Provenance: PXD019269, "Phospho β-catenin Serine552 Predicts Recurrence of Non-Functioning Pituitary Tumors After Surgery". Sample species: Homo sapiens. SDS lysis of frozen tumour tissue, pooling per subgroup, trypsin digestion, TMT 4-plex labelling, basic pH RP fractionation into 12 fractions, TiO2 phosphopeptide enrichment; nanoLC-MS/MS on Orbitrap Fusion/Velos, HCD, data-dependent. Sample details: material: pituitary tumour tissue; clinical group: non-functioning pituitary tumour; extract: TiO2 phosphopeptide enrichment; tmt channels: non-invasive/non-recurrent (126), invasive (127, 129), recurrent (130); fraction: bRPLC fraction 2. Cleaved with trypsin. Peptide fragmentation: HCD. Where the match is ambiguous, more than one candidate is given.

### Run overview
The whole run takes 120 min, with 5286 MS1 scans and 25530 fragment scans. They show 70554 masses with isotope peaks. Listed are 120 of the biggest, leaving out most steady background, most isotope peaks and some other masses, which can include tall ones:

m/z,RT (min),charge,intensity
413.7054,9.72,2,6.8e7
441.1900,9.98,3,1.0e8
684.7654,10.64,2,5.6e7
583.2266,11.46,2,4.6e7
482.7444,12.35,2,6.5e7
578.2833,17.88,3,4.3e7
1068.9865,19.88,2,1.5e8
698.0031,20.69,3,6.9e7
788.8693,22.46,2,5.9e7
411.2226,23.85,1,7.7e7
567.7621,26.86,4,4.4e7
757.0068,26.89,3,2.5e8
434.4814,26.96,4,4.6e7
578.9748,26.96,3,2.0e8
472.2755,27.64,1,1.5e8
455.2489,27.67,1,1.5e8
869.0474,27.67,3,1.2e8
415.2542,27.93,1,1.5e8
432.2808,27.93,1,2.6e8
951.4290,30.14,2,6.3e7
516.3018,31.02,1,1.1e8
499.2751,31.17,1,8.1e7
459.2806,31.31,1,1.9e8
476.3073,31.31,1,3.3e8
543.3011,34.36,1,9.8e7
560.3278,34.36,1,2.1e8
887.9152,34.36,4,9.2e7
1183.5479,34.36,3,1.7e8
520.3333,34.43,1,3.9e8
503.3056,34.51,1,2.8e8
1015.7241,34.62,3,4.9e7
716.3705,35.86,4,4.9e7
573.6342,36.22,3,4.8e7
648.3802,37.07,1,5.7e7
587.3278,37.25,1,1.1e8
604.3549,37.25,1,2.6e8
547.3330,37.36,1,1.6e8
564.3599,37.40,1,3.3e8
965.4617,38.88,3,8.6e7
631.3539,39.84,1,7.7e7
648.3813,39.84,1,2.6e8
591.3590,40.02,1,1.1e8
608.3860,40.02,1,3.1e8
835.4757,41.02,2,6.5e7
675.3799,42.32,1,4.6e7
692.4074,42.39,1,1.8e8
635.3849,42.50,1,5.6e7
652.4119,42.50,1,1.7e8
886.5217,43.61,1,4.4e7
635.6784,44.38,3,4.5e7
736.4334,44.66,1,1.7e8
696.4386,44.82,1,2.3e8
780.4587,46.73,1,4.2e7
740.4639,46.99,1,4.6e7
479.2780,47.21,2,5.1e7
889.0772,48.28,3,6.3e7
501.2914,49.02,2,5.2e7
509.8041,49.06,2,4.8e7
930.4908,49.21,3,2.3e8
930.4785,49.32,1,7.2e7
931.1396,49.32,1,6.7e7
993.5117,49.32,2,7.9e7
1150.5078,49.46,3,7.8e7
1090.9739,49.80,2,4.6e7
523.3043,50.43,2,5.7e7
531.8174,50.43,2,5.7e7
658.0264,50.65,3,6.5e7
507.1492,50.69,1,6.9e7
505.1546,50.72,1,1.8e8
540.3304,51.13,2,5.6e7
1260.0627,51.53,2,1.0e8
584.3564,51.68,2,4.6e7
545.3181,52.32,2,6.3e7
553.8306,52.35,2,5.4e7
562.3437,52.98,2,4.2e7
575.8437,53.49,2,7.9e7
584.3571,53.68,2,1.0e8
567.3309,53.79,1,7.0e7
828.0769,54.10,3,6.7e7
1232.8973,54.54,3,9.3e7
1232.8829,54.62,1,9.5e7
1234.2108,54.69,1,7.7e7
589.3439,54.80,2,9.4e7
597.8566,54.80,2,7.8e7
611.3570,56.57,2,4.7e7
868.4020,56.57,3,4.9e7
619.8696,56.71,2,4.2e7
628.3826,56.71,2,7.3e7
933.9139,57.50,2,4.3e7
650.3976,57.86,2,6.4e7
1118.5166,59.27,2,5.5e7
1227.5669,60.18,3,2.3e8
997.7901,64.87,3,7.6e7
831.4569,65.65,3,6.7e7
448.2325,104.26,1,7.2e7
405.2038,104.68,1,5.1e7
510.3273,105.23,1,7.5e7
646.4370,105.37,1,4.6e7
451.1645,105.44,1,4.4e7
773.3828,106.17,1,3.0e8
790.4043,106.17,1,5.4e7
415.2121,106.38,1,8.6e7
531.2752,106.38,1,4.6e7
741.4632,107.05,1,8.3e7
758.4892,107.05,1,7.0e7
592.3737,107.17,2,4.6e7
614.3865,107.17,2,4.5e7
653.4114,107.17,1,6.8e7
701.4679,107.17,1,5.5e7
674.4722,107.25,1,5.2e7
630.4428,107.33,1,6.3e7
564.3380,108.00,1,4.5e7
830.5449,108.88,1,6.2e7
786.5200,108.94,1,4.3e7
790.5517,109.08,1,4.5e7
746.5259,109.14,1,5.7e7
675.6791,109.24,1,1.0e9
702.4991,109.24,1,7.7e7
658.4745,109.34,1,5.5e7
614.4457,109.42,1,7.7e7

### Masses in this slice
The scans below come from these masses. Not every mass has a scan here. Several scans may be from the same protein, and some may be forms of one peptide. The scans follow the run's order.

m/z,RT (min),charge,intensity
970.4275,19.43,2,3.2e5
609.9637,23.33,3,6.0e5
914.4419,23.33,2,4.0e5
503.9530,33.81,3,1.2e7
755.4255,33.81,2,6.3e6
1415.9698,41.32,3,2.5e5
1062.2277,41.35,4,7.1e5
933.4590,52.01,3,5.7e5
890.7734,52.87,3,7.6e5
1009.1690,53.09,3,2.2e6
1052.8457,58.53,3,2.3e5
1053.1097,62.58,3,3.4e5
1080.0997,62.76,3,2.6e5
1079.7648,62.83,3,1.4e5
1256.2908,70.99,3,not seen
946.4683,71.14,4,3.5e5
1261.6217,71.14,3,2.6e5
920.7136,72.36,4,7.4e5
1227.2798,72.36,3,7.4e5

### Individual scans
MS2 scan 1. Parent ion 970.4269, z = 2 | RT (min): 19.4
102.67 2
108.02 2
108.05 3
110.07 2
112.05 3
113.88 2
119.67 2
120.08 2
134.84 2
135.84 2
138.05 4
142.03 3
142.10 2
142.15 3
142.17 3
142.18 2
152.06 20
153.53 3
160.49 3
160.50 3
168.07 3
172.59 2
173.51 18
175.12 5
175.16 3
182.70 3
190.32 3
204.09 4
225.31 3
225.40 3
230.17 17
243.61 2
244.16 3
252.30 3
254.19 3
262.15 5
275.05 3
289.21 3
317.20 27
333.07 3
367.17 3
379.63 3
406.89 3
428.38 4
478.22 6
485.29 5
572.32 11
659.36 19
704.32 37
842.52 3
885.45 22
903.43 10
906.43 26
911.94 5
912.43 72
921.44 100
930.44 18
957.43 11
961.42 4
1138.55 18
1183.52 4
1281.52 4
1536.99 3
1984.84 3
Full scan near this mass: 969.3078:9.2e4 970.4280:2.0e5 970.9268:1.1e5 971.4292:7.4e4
Explained peaks: {"175.12": "y1", "230.17": "whole tag", "262.15": "y2", "289.21": "a1", "317.20": "b1", "478.22": "y4", "485.29": "b3", "572.32": "b4", "659.36": "b5", "704.32": "y6", "885.45": "b7", "921.44": "prec-H3PO4(2+)", "957.43": "y9-H3PO4", "961.42": "prec-H2O(2+)", "1138.55": "b10-H3PO4", "1183.52": "y11-H3PO4"}
Suggested sequence: [TMT6plex]-SPASSPEPSS[Phospho]PESESR - good, 90% / [TMT6plex]-SPASSPEPS[Phospho]SPESESR - speculative, 5%
These differ only in where the modification sits.

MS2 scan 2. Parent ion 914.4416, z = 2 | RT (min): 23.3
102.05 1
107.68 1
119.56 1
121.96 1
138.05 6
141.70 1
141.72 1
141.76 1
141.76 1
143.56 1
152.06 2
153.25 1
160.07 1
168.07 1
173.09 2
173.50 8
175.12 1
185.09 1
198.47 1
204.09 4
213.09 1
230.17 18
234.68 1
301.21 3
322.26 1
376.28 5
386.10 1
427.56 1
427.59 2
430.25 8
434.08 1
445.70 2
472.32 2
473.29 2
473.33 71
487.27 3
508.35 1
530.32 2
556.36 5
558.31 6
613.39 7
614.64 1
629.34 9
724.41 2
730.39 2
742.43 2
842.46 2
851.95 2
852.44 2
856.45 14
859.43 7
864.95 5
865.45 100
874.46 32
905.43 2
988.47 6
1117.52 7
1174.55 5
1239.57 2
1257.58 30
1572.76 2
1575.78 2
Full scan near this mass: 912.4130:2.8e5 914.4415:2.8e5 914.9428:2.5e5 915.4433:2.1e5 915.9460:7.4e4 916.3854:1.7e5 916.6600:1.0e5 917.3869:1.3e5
Explained peaks: {"102.05": "E immonium", "173.09": "internal AT", "230.17": "whole tag", "301.21": "b1", "376.28": "y1", "430.25": "b2", "473.33": "y2", "487.27": "b3", "530.32": "a4", "556.36": "y3-H3PO4", "558.31": "b4", "613.39": "y4-H3PO4", "629.34": "b5", "730.39": "b6", "742.43": "y5-H3PO4", "859.43": "b7", "865.45": "prec-H3PO4(2+)", "905.43": "prec-H2O(2+)", "988.47": "b8", "1117.52": "b9", "1174.55": "b10", "1257.58": "b11-H3PO4"}
Suggested sequence: [TMT6plex]-AEGAATEEEGT[Phospho]PK[TMT6plex] - firm, 99%

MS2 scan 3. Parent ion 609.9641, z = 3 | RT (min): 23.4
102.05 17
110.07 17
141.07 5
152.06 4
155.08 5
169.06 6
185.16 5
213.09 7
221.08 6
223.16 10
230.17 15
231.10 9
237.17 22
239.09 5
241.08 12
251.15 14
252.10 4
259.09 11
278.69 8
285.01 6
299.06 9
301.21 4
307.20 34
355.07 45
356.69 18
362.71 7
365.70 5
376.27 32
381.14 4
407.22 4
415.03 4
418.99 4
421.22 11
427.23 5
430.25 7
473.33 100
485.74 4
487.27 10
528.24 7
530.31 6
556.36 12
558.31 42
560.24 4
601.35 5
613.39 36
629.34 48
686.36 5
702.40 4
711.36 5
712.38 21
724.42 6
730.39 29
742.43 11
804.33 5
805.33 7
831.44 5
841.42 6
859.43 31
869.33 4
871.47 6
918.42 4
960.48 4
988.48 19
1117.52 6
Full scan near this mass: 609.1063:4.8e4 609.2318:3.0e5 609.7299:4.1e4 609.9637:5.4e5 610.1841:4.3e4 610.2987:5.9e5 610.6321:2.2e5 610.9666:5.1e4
Same neutral mass as scan 2, at another charge and at about the same time. The peaks in common include that scan's b4, b5, b6, b7, b8, b9, y1 and y2.
Explained peaks: {"102.05": "E immonium", "213.09": "internal TE-H2O", "230.17": "whole tag", "231.10": "internal TE", "237.17": "y2(2+)", "241.08": "internal EE-H2O", "259.09": "internal EE", "278.69": "y3-H3PO4(2+)", "301.21": "b1", "307.20": "y4-H3PO4(2+)", "376.27": "y1", "430.25": "b2", "473.33": "y2", "487.27": "b3", "530.31": "a4", "556.36": "y3-H3PO4", "558.31": "b4", "601.35": "a5", "613.39": "y4-H3PO4", "629.34": "b5", "702.40": "a6", "711.36": "y4", "712.38": "b6-H2O", "730.39": "b6", "742.43": "y5-H3PO4", "831.44": "a7", "841.42": "b7-H2O", "859.43": "b7", "871.47": "y6-H3PO4", "960.48": "a8", "988.48": "b8", "1117.52": "b9"}
Suggested sequence: [TMT6plex]-AEGAATEEEGT[Phospho]PK[TMT6plex] - firm, 99%

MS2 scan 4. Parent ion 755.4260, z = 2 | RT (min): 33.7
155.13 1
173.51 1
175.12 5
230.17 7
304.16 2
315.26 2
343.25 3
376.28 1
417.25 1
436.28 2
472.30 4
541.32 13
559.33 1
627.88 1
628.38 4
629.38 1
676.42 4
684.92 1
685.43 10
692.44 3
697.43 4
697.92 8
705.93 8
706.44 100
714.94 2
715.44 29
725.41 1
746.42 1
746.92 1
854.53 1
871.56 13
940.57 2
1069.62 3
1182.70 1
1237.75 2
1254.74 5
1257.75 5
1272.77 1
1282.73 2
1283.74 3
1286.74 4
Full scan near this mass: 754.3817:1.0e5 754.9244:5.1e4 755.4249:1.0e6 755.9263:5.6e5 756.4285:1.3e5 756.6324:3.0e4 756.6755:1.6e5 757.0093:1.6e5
Explained peaks: {"175.12": "y1", "230.17": "whole tag", "304.16": "y2", "315.26": "a1", "343.25": "b1", "417.25": "y3", "436.28": "y5(2+)", "472.30": "b2", "541.32": "b3-H3PO4", "706.44": "prec-H3PO4(2+)", "746.42": "prec-H2O(2+)", "746.92": "prec-NH3(2+)", "854.53": "y5-NH3", "871.56": "y5", "940.57": "y6-H3PO4", "1069.62": "y7-H3PO4", "1237.75": "b7-H3PO4"}
Suggested sequence: [TMT6plex]-IES[Phospho]PK[TMT6plex]LER - firm, 99%

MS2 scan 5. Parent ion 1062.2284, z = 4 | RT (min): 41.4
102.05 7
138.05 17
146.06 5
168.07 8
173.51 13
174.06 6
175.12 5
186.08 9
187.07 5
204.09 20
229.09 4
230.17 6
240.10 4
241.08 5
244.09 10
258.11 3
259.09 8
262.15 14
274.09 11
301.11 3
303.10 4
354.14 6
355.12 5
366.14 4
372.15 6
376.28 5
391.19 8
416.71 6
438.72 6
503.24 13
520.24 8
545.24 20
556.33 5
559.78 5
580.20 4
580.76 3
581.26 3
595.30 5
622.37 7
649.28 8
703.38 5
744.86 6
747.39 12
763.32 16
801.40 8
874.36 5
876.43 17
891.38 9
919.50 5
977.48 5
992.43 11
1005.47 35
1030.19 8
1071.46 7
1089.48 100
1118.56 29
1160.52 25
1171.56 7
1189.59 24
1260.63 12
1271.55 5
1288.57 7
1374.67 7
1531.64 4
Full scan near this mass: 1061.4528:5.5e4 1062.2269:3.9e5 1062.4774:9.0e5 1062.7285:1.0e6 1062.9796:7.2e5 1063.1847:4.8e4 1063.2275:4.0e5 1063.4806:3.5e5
Explained peaks: {"102.05": "E immonium", "146.06": "a1", "174.06": "b1", "175.12": "y1", "187.07": "internal GE", "229.09": "internal NN", "230.17": "whole tag", "240.10": "internal QE-H2O", "241.08": "internal EE-H2O", "244.09": "internal EN", "258.11": "internal QE", "259.09": "internal EE", "262.15": "y2", "301.11": "internal NGE", "303.10": "b2", "354.14": "internal QEN-H2O", "372.15": "internal QEN", "391.19": "y3", "438.72": "b5(2+)", "503.24": "b6(2+)", "520.24": "y4", "545.24": "y9(2+)", "559.78": "b7(2+)", "580.76": "y10(2+)", "581.26": "y10(2+)+i", "595.30": "b8(2+)", "649.28": "y5", "703.38": "internal ESK[TMT6plex]E", "744.86": "b11(2+)", "747.39": "b4", "763.32": "y6", "801.40": "b12(2+)", "874.36": "y7-NH3", "876.43": "b5", "891.38": "y7", "977.48": "a6", "992.43": "y8", "1005.47": "b6", "1071.46": "y9-H2O", "1089.48": "y9", "1118.56": "b7", "1160.52": "y10", "1189.59": "b8", "1260.63": "b9", "1271.55": "y11-NH3", "1288.57": "y11", "1374.67": "b10"}
Suggested sequence: [Acetyl]-MESK[TMT6plex]EELAANNLNGENAQQENEGGEQAPTQNEEESR - firm, 99%

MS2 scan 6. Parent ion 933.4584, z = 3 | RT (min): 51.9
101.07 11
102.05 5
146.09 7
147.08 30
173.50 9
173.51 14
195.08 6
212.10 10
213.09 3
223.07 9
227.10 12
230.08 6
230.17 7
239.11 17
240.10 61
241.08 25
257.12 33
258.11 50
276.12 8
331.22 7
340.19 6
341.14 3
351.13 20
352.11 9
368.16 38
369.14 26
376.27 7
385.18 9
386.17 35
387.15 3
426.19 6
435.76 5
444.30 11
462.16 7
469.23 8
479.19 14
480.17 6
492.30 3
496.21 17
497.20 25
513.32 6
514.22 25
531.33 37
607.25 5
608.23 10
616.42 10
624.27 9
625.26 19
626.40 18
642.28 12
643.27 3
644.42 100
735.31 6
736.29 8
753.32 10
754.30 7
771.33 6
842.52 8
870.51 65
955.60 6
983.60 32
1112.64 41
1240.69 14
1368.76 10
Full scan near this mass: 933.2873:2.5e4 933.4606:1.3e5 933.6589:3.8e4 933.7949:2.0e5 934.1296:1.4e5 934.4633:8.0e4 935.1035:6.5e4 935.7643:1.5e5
Explained peaks: {"101.07": "Q immonium", "102.05": "E immonium", "147.08": "y1", "227.10": "internal PE", "230.17": "whole tag", "257.12": "internal QQ", "258.11": "y2-H2O", "276.12": "y2", "331.22": "b1", "340.19": "internal LPE", "385.18": "internal QQQ", "386.17": "y3-H2O", "387.15": "y3-NH3", "444.30": "b2", "469.23": "internal PELE", "513.32": "b3-H2O", "514.22": "y4-H2O", "531.33": "b3", "616.42": "a4", "626.40": "b4-H2O", "642.28": "y5-H2O", "643.27": "y5-NH3", "644.42": "b4", "771.33": "y6-H2O", "842.52": "a6", "870.51": "b6", "955.60": "a7", "983.60": "b7", "1112.64": "b8", "1240.69": "b9", "1368.76": "b10"}
Suggested sequence: [TMT6plex]-TLSLPELEQQQEQQQEQQQEQ - firm, 99%

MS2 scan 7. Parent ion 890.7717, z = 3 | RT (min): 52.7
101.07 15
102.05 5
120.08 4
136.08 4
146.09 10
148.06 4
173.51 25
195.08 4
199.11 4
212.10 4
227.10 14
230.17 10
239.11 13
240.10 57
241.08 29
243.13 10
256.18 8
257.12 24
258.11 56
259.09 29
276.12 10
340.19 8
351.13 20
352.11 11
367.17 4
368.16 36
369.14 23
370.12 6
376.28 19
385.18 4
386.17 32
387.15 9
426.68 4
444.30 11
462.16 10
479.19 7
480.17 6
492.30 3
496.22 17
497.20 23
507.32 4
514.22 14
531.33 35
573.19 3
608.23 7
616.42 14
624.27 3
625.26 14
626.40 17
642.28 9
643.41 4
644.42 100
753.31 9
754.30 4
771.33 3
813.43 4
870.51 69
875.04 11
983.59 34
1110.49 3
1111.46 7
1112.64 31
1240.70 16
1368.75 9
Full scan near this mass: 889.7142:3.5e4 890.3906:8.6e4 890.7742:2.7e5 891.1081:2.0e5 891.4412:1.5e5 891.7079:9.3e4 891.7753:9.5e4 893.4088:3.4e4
Compared with scan 6, this peptide measures about 128.06 Da lighter. The peaks in common include scan 6's b2, b3, b4, b6, b7, b8, b9 and b10. Moved by the same mass: scan 6's y2 to 148.06 (y1 here).
Explained peaks: {"101.07": "Q immonium", "102.05": "E immonium", "148.06": "y1", "199.11": "internal PE-CO", "227.10": "internal PE", "230.17": "whole tag", "243.13": "internal EL", "257.12": "internal QQ", "258.11": "y2-H2O", "259.09": "y2-NH3", "276.12": "y2", "340.19": "internal LPE", "385.18": "internal QQQ", "386.17": "y3-H2O", "387.15": "y3-NH3", "444.30": "b2", "514.22": "y4-H2O", "531.33": "b3", "616.42": "a4", "626.40": "b4-H2O", "644.42": "b4", "771.33": "y6-H2O", "870.51": "b6", "983.59": "b7", "1112.64": "b8", "1240.70": "b9", "1368.75": "b10"}
Suggested sequence: [TMT6plex]-TLSLPELEQQQEQQQEQQQE - firm, 99%

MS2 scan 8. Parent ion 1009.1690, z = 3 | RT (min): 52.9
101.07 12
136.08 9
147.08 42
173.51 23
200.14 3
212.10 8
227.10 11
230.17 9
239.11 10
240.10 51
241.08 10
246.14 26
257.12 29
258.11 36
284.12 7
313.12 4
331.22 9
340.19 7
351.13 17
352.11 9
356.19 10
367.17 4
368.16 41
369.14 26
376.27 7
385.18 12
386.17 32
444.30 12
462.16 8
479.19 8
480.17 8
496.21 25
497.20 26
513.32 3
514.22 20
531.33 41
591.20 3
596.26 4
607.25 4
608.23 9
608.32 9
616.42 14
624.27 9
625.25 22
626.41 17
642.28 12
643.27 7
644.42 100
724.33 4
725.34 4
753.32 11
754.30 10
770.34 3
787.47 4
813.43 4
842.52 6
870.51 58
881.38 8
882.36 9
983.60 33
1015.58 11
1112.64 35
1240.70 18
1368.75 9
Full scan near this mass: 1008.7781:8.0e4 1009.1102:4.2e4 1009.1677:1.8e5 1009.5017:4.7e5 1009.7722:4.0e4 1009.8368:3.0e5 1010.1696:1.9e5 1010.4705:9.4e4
Compared with scan 6, the neutral mass is about 227.13 Da heavier. Shared peaks include that scan's b3, b4, b6, b7, b8, b9, b10 and y1.
Explained peaks: {"101.07": "Q immonium", "147.08": "y1", "230.17": "whole tag", "246.14": "y2", "331.22": "b1", "340.19": "internal LPE", "356.19": "y3-H2O", "368.16": "internal EQQ-H2O", "385.18": "internal QQQ", "386.17": "internal EQQ", "444.30": "b2", "513.32": "b3-H2O", "514.22": "internal EQQQ", "531.33": "b3", "616.42": "a4", "626.41": "b4-H2O", "644.42": "b4", "725.34": "internal PELEQQ", "842.52": "a6", "870.51": "b6", "983.60": "b7", "1112.64": "b8", "1240.70": "b9", "1368.75": "b10"}
Suggested sequence: [TMT6plex]-TLSLPELEQQQEQQQEQQQEQVQ - firm, 99%

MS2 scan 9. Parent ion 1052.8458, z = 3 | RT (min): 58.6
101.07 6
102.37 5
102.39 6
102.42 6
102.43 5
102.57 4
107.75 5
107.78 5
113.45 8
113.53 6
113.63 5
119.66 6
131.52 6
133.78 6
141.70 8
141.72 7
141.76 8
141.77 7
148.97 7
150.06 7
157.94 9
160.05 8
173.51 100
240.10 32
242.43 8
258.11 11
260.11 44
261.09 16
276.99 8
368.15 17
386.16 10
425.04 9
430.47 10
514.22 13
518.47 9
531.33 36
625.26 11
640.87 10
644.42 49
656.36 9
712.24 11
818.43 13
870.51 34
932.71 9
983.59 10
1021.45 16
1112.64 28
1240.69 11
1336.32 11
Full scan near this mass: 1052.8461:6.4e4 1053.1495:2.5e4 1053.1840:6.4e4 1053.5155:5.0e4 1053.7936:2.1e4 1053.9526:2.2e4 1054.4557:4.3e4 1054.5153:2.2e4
Relative to scan 8, the neutral mass is about 131.03 Da heavier. Shared peaks include that scan's b3, b4, b6, b7, b8 and b9.
Explained peaks: {"101.07": "Q immonium", "150.06": "y1", "260.11": "y2-H2O", "261.09": "y2-NH3", "368.15": "internal EQQ-H2O", "386.16": "internal EQQ", "514.22": "internal EQQQ", "531.33": "b3", "644.42": "b4", "870.51": "b6", "983.59": "b7", "1112.64": "b8", "1240.69": "b9"}
Suggested sequence: [TMT6plex]-TLSLPELEQQQEQQQEQQQEQVQM - good, 90%

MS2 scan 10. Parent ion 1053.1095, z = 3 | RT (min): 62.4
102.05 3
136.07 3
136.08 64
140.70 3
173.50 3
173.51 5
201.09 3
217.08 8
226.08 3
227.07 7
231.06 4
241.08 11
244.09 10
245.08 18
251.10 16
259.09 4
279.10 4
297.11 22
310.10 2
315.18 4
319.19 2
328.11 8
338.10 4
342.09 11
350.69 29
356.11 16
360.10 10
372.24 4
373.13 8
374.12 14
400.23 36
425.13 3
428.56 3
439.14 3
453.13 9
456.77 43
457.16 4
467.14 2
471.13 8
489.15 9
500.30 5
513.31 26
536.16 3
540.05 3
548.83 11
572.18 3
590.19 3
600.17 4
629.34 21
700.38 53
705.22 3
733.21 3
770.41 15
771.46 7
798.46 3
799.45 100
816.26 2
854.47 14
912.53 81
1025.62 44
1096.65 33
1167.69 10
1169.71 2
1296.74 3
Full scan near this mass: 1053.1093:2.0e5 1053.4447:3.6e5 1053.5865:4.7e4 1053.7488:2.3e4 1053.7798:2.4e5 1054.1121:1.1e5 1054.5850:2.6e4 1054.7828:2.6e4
Explained peaks: {"102.05": "E immonium", "136.08": "Y immonium", "201.09": "internal EA", "217.08": "internal ES", "226.08": "internal EN-H2O", "227.07": "internal ED-H2O", "231.06": "internal DD", "241.08": "internal EE-H2O", "244.09": "internal EN", "245.08": "internal ED", "259.09": "internal EE", "279.10": "y2-H2O", "297.11": "y2", "342.09": "internal DED-H2O", "356.11": "internal EED-H2O", "360.10": "internal DED", "372.24": "b2", "373.13": "internal ENE", "374.12": "internal EED", "489.15": "internal EDED", "500.30": "b3", "629.34": "b4", "700.38": "b5", "771.46": "a6", "799.45": "b6", "912.53": "b7", "1025.62": "b8", "1096.65": "b9", "1167.69": "b10", "1296.74": "b11"}
Suggested sequence: [TMT6plex]-AAQEAVLLAAENEESEEDEDEEDDYD - good, 90%

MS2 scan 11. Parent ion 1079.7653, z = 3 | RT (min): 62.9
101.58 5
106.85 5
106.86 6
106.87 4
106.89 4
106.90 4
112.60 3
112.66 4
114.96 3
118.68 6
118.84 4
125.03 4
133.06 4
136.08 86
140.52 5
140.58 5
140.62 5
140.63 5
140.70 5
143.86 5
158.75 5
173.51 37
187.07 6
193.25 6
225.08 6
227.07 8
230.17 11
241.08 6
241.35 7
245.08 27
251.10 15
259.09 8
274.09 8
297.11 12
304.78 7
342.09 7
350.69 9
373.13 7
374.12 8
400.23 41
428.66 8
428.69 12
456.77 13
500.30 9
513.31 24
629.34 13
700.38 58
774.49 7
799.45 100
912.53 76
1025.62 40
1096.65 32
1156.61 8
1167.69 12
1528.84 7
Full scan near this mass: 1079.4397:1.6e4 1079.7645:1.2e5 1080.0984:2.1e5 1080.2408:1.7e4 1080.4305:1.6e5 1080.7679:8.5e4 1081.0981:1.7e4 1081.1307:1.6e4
Against scan 10, the neutral mass is about 79.97 Da heavier. The peaks in common include scan 10's b4, b5, b6, b7, b8, b9, b10 and y2.
Explained peaks: {"136.08": "Y immonium", "227.07": "internal ED-H2O", "230.17": "whole tag", "241.08": "internal EE-H2O", "245.08": "internal ED", "259.09": "internal EE", "297.11": "y2", "373.13": "internal ENE", "374.12": "internal EED", "500.30": "b3", "629.34": "b4", "700.38": "b5", "799.45": "b6", "912.53": "b7", "1025.62": "b8", "1096.65": "b9", "1167.69": "b10"}
Suggested sequence: [TMT6plex]-AAQEAVLLAAENEES[Phospho]EEDEDEEDDYD - fair, 80% / [TMT6plex]-AAQEAVLLAAENEESEEDEDEEDDY[Phospho]D - speculative, 10%
These differ only in where the modification sits.

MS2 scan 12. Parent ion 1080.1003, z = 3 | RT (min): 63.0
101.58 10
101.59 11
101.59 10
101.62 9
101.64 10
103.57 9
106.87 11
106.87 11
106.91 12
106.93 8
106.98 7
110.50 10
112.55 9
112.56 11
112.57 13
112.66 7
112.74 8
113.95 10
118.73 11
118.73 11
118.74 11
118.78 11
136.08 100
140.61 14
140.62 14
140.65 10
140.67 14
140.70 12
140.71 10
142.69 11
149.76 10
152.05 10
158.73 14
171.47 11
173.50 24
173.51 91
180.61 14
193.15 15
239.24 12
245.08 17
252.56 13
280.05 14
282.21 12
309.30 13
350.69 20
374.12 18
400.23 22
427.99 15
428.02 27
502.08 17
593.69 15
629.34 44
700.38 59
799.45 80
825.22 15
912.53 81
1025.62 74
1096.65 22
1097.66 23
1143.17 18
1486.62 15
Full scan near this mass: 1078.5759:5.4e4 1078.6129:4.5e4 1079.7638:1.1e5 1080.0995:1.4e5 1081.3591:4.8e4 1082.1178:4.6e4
Explained peaks: {"136.08": "Y immonium", "374.12": "internal EED", "629.34": "b4", "700.38": "b5", "799.45": "b6", "912.53": "b7", "1025.62": "b8", "1096.65": "b9", "1097.66": "b9+i"}
Suggested sequence: [TMT6plex]-AAQEAVLLAAENEESEEDEDEEDDY[Phospho]D picked at isotope +1 - tentative, 40% / [TMT6plex]-AAQEAVLLAAENEES[Phospho]EEDEDEEDDYD picked at isotope +1 - speculative, 20%
These differ only in where the modification sits.

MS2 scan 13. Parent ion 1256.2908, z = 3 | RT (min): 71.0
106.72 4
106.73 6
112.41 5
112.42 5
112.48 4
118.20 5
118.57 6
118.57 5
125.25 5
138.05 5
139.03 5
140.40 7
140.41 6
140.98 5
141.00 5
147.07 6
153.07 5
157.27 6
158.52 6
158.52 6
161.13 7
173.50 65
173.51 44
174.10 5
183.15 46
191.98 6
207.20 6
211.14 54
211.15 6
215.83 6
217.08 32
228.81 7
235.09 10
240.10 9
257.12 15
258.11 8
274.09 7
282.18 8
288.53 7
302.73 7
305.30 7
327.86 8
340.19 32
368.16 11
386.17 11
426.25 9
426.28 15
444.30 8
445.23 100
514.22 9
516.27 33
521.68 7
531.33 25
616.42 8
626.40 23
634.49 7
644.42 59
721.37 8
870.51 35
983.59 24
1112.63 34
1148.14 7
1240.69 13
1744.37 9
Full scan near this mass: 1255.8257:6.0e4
Relative to scan 9, the neutral mass is about 610.33 Da heavier. Shared peaks include scan 9's b3, b4, b6, b7, b8 and b9.
Explained peaks: {"183.15": "internal LP-CO", "211.14": "internal LP", "217.08": "y2-H2O", "235.09": "y2", "240.10": "internal EQ-H2O", "257.12": "internal QQ", "258.11": "internal EQ", "340.19": "internal LPE", "368.16": "internal EQQ-H2O", "386.17": "internal EQQ", "444.30": "b2", "445.23": "y4", "514.22": "internal EQQQ", "516.27": "y5", "531.33": "b3", "616.42": "a4", "626.40": "b4-H2O", "644.42": "b4", "870.51": "b6", "983.59": "b7", "1112.63": "b8", "1240.69": "b9"}
Suggested sequence: [TMT6plex]-TLSLPELEQQQEQQQEQQQEQVQMLAPLES - good, 90%

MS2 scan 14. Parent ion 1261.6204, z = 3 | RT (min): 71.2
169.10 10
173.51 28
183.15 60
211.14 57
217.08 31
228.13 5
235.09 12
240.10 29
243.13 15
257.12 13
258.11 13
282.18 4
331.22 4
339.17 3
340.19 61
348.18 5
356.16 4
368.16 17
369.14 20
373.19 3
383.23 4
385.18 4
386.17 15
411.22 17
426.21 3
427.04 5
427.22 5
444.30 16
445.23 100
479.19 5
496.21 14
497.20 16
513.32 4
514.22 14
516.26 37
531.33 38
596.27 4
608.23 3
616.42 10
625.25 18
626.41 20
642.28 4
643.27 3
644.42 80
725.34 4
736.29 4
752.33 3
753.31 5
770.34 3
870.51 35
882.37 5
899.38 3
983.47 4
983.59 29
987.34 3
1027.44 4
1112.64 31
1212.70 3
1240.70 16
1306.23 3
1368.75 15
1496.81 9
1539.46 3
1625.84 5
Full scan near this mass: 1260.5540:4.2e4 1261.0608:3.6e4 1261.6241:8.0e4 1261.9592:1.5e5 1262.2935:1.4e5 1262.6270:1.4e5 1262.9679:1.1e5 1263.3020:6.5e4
Relative to scan 13, the neutral mass is about 15.99 Da heavier. Recurring here: scan 13's b4, b6, b7, b8, b9, y2, y4 and y5.
Explained peaks: {"169.10": "internal AP", "183.15": "internal LP-CO", "211.14": "internal LP", "217.08": "y2-H2O", "228.13": "internal QV", "235.09": "y2", "240.10": "internal EQ-H2O", "243.13": "internal EL", "257.12": "internal QQ", "258.11": "internal EQ", "282.18": "internal LAP", "331.22": "b1", "340.19": "internal LPE", "348.18": "y3", "368.16": "internal EQQ-H2O", "385.18": "internal QQQ", "386.17": "internal EQQ", "411.22": "internal APLE", "427.22": "y4-H2O", "444.30": "b2", "445.23": "y4", "513.32": "b3-H2O", "514.22": "internal EQQQ", "516.26": "y5", "531.33": "b3", "616.42": "a4", "626.41": "b4-H2O", "644.42": "b4", "725.34": "internal PELEQQ", "870.51": "b6", "983.59": "b7", "1112.64": "b8", "1212.70": "a9", "1240.70": "b9", "1368.75": "b10", "1496.81": "b11", "1625.84": "b12"}
Suggested sequence: [TMT6plex]-TLSLPELEQQQEQQQEQQQEQVQM[Oxidation]LAPLES - firm, 99%

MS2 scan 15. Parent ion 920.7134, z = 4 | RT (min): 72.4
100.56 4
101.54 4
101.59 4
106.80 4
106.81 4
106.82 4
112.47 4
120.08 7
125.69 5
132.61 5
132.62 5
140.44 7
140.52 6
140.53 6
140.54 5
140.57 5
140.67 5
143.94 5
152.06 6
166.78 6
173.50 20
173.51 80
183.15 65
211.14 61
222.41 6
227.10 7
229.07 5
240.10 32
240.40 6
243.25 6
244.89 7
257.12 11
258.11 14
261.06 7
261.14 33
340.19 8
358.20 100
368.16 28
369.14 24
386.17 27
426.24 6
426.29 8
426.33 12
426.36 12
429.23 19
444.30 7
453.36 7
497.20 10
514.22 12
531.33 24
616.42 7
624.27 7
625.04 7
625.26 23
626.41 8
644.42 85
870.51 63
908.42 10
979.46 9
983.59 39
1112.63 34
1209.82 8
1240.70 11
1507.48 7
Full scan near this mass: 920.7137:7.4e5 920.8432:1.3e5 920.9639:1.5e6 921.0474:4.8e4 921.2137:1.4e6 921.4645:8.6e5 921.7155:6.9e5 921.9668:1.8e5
Compared with scan 13, the neutral mass is about 87.03 Da lighter. Shared peaks include scan 13's b2, b3, b4, b6, b7, b8 and b9. Shifted by that mass: that scan's y4 to 358.20 (y3 here), y5 to 429.23 (y4 here).
Explained peaks: {"183.15": "internal LP-CO", "211.14": "internal LP", "227.10": "internal PE", "240.10": "internal EQ-H2O", "257.12": "internal QQ", "258.11": "internal EQ", "261.14": "y2", "340.19": "y3-H2O", "358.20": "y3", "368.16": "internal EQQ-H2O", "386.17": "internal EQQ", "426.29": "b2-H2O", "429.23": "y4", "444.30": "b2", "514.22": "internal EQQQ", "531.33": "b3", "616.42": "a4", "626.41": "b4-H2O", "644.42": "b4", "870.51": "b6", "983.59": "b7", "1112.63": "b8", "1240.70": "b9"}
Suggested sequence: [TMT6plex]-TLSLPELEQQQEQQQEQQQEQVQMLAPLE - good, 90%

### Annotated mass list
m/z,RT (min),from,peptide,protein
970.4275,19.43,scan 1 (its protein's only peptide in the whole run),[TMT6plex]-SPASSPEPSS[Phospho]PESESR (site uncertain),PSD4 (rests on one peptide)
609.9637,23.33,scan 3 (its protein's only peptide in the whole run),[TMT6plex]-AEGAATEEEGT[Phospho]PK[TMT6plex],BASP1 (rests on one peptide)
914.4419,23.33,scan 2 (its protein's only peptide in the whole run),[TMT6plex]-AEGAATEEEGT[Phospho]PK[TMT6plex],BASP1 (rests on one peptide)
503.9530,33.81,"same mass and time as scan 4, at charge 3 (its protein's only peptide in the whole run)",[TMT6plex]-IES[Phospho]PK[TMT6plex]LER,HSPH1 (rests on one peptide)
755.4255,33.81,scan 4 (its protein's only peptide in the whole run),[TMT6plex]-IES[Phospho]PK[TMT6plex]LER,HSPH1 (rests on one peptide)
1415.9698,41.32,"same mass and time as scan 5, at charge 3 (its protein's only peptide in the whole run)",[Acetyl]-MESK[TMT6plex]EELAANNLNGENAQQENEGGEQAPTQNEEESR,BEX4 (rests on one peptide)
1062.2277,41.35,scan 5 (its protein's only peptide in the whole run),[Acetyl]-MESK[TMT6plex]EELAANNLNGENAQQENEGGEQAPTQNEEESR,BEX4 (rests on one peptide)
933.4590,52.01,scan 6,[TMT6plex]-TLSLPELEQQQEQQQEQQQEQ,APOA4
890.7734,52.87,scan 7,[TMT6plex]-TLSLPELEQQQEQQQEQQQE,APOA4
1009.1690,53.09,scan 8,[TMT6plex]-TLSLPELEQQQEQQQEQQQEQVQ,APOA4
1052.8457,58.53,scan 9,[TMT6plex]-TLSLPELEQQQEQQQEQQQEQVQM,APOA4
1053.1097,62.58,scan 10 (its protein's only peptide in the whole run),[TMT6plex]-AAQEAVLLAAENEESEEDEDEEDDYD,RSPH4A (rests on one peptide)
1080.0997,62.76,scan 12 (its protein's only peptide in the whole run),[TMT6plex]-AAQEAVLLAAENEESEEDEDEEDDY[Phospho]D picked at isotope +1 (only a guess),"RSPH4A, if the peptide is right (rests on one peptide)"
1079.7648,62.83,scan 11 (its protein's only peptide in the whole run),[TMT6plex]-AAQEAVLLAAENEES[Phospho]EEDEDEEDDYD (site uncertain),RSPH4A (rests on one peptide)
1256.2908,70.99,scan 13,[TMT6plex]-TLSLPELEQQQEQQQEQQQEQVQMLAPLES,APOA4
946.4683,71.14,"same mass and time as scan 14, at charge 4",[TMT6plex]-TLSLPELEQQQEQQQEQQQEQVQM[Oxidation]LAPLES,APOA4
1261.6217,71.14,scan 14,[TMT6plex]-TLSLPELEQQQEQQQEQQQEQVQM[Oxidation]LAPLES,APOA4
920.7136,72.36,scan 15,[TMT6plex]-TLSLPELEQQQEQQQEQQQEQVQMLAPLE,APOA4
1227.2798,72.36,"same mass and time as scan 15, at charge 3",[TMT6plex]-TLSLPELEQQQEQQQEQQQEQVQMLAPLE,APOA4

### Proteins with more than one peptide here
- Scans 6, 7, 8, 9, 13, 14 and 15: 6 peptides of Apolipoprotein A-IV (APOA4, P06727). These scans cover residues 367-396 of its 396 residues.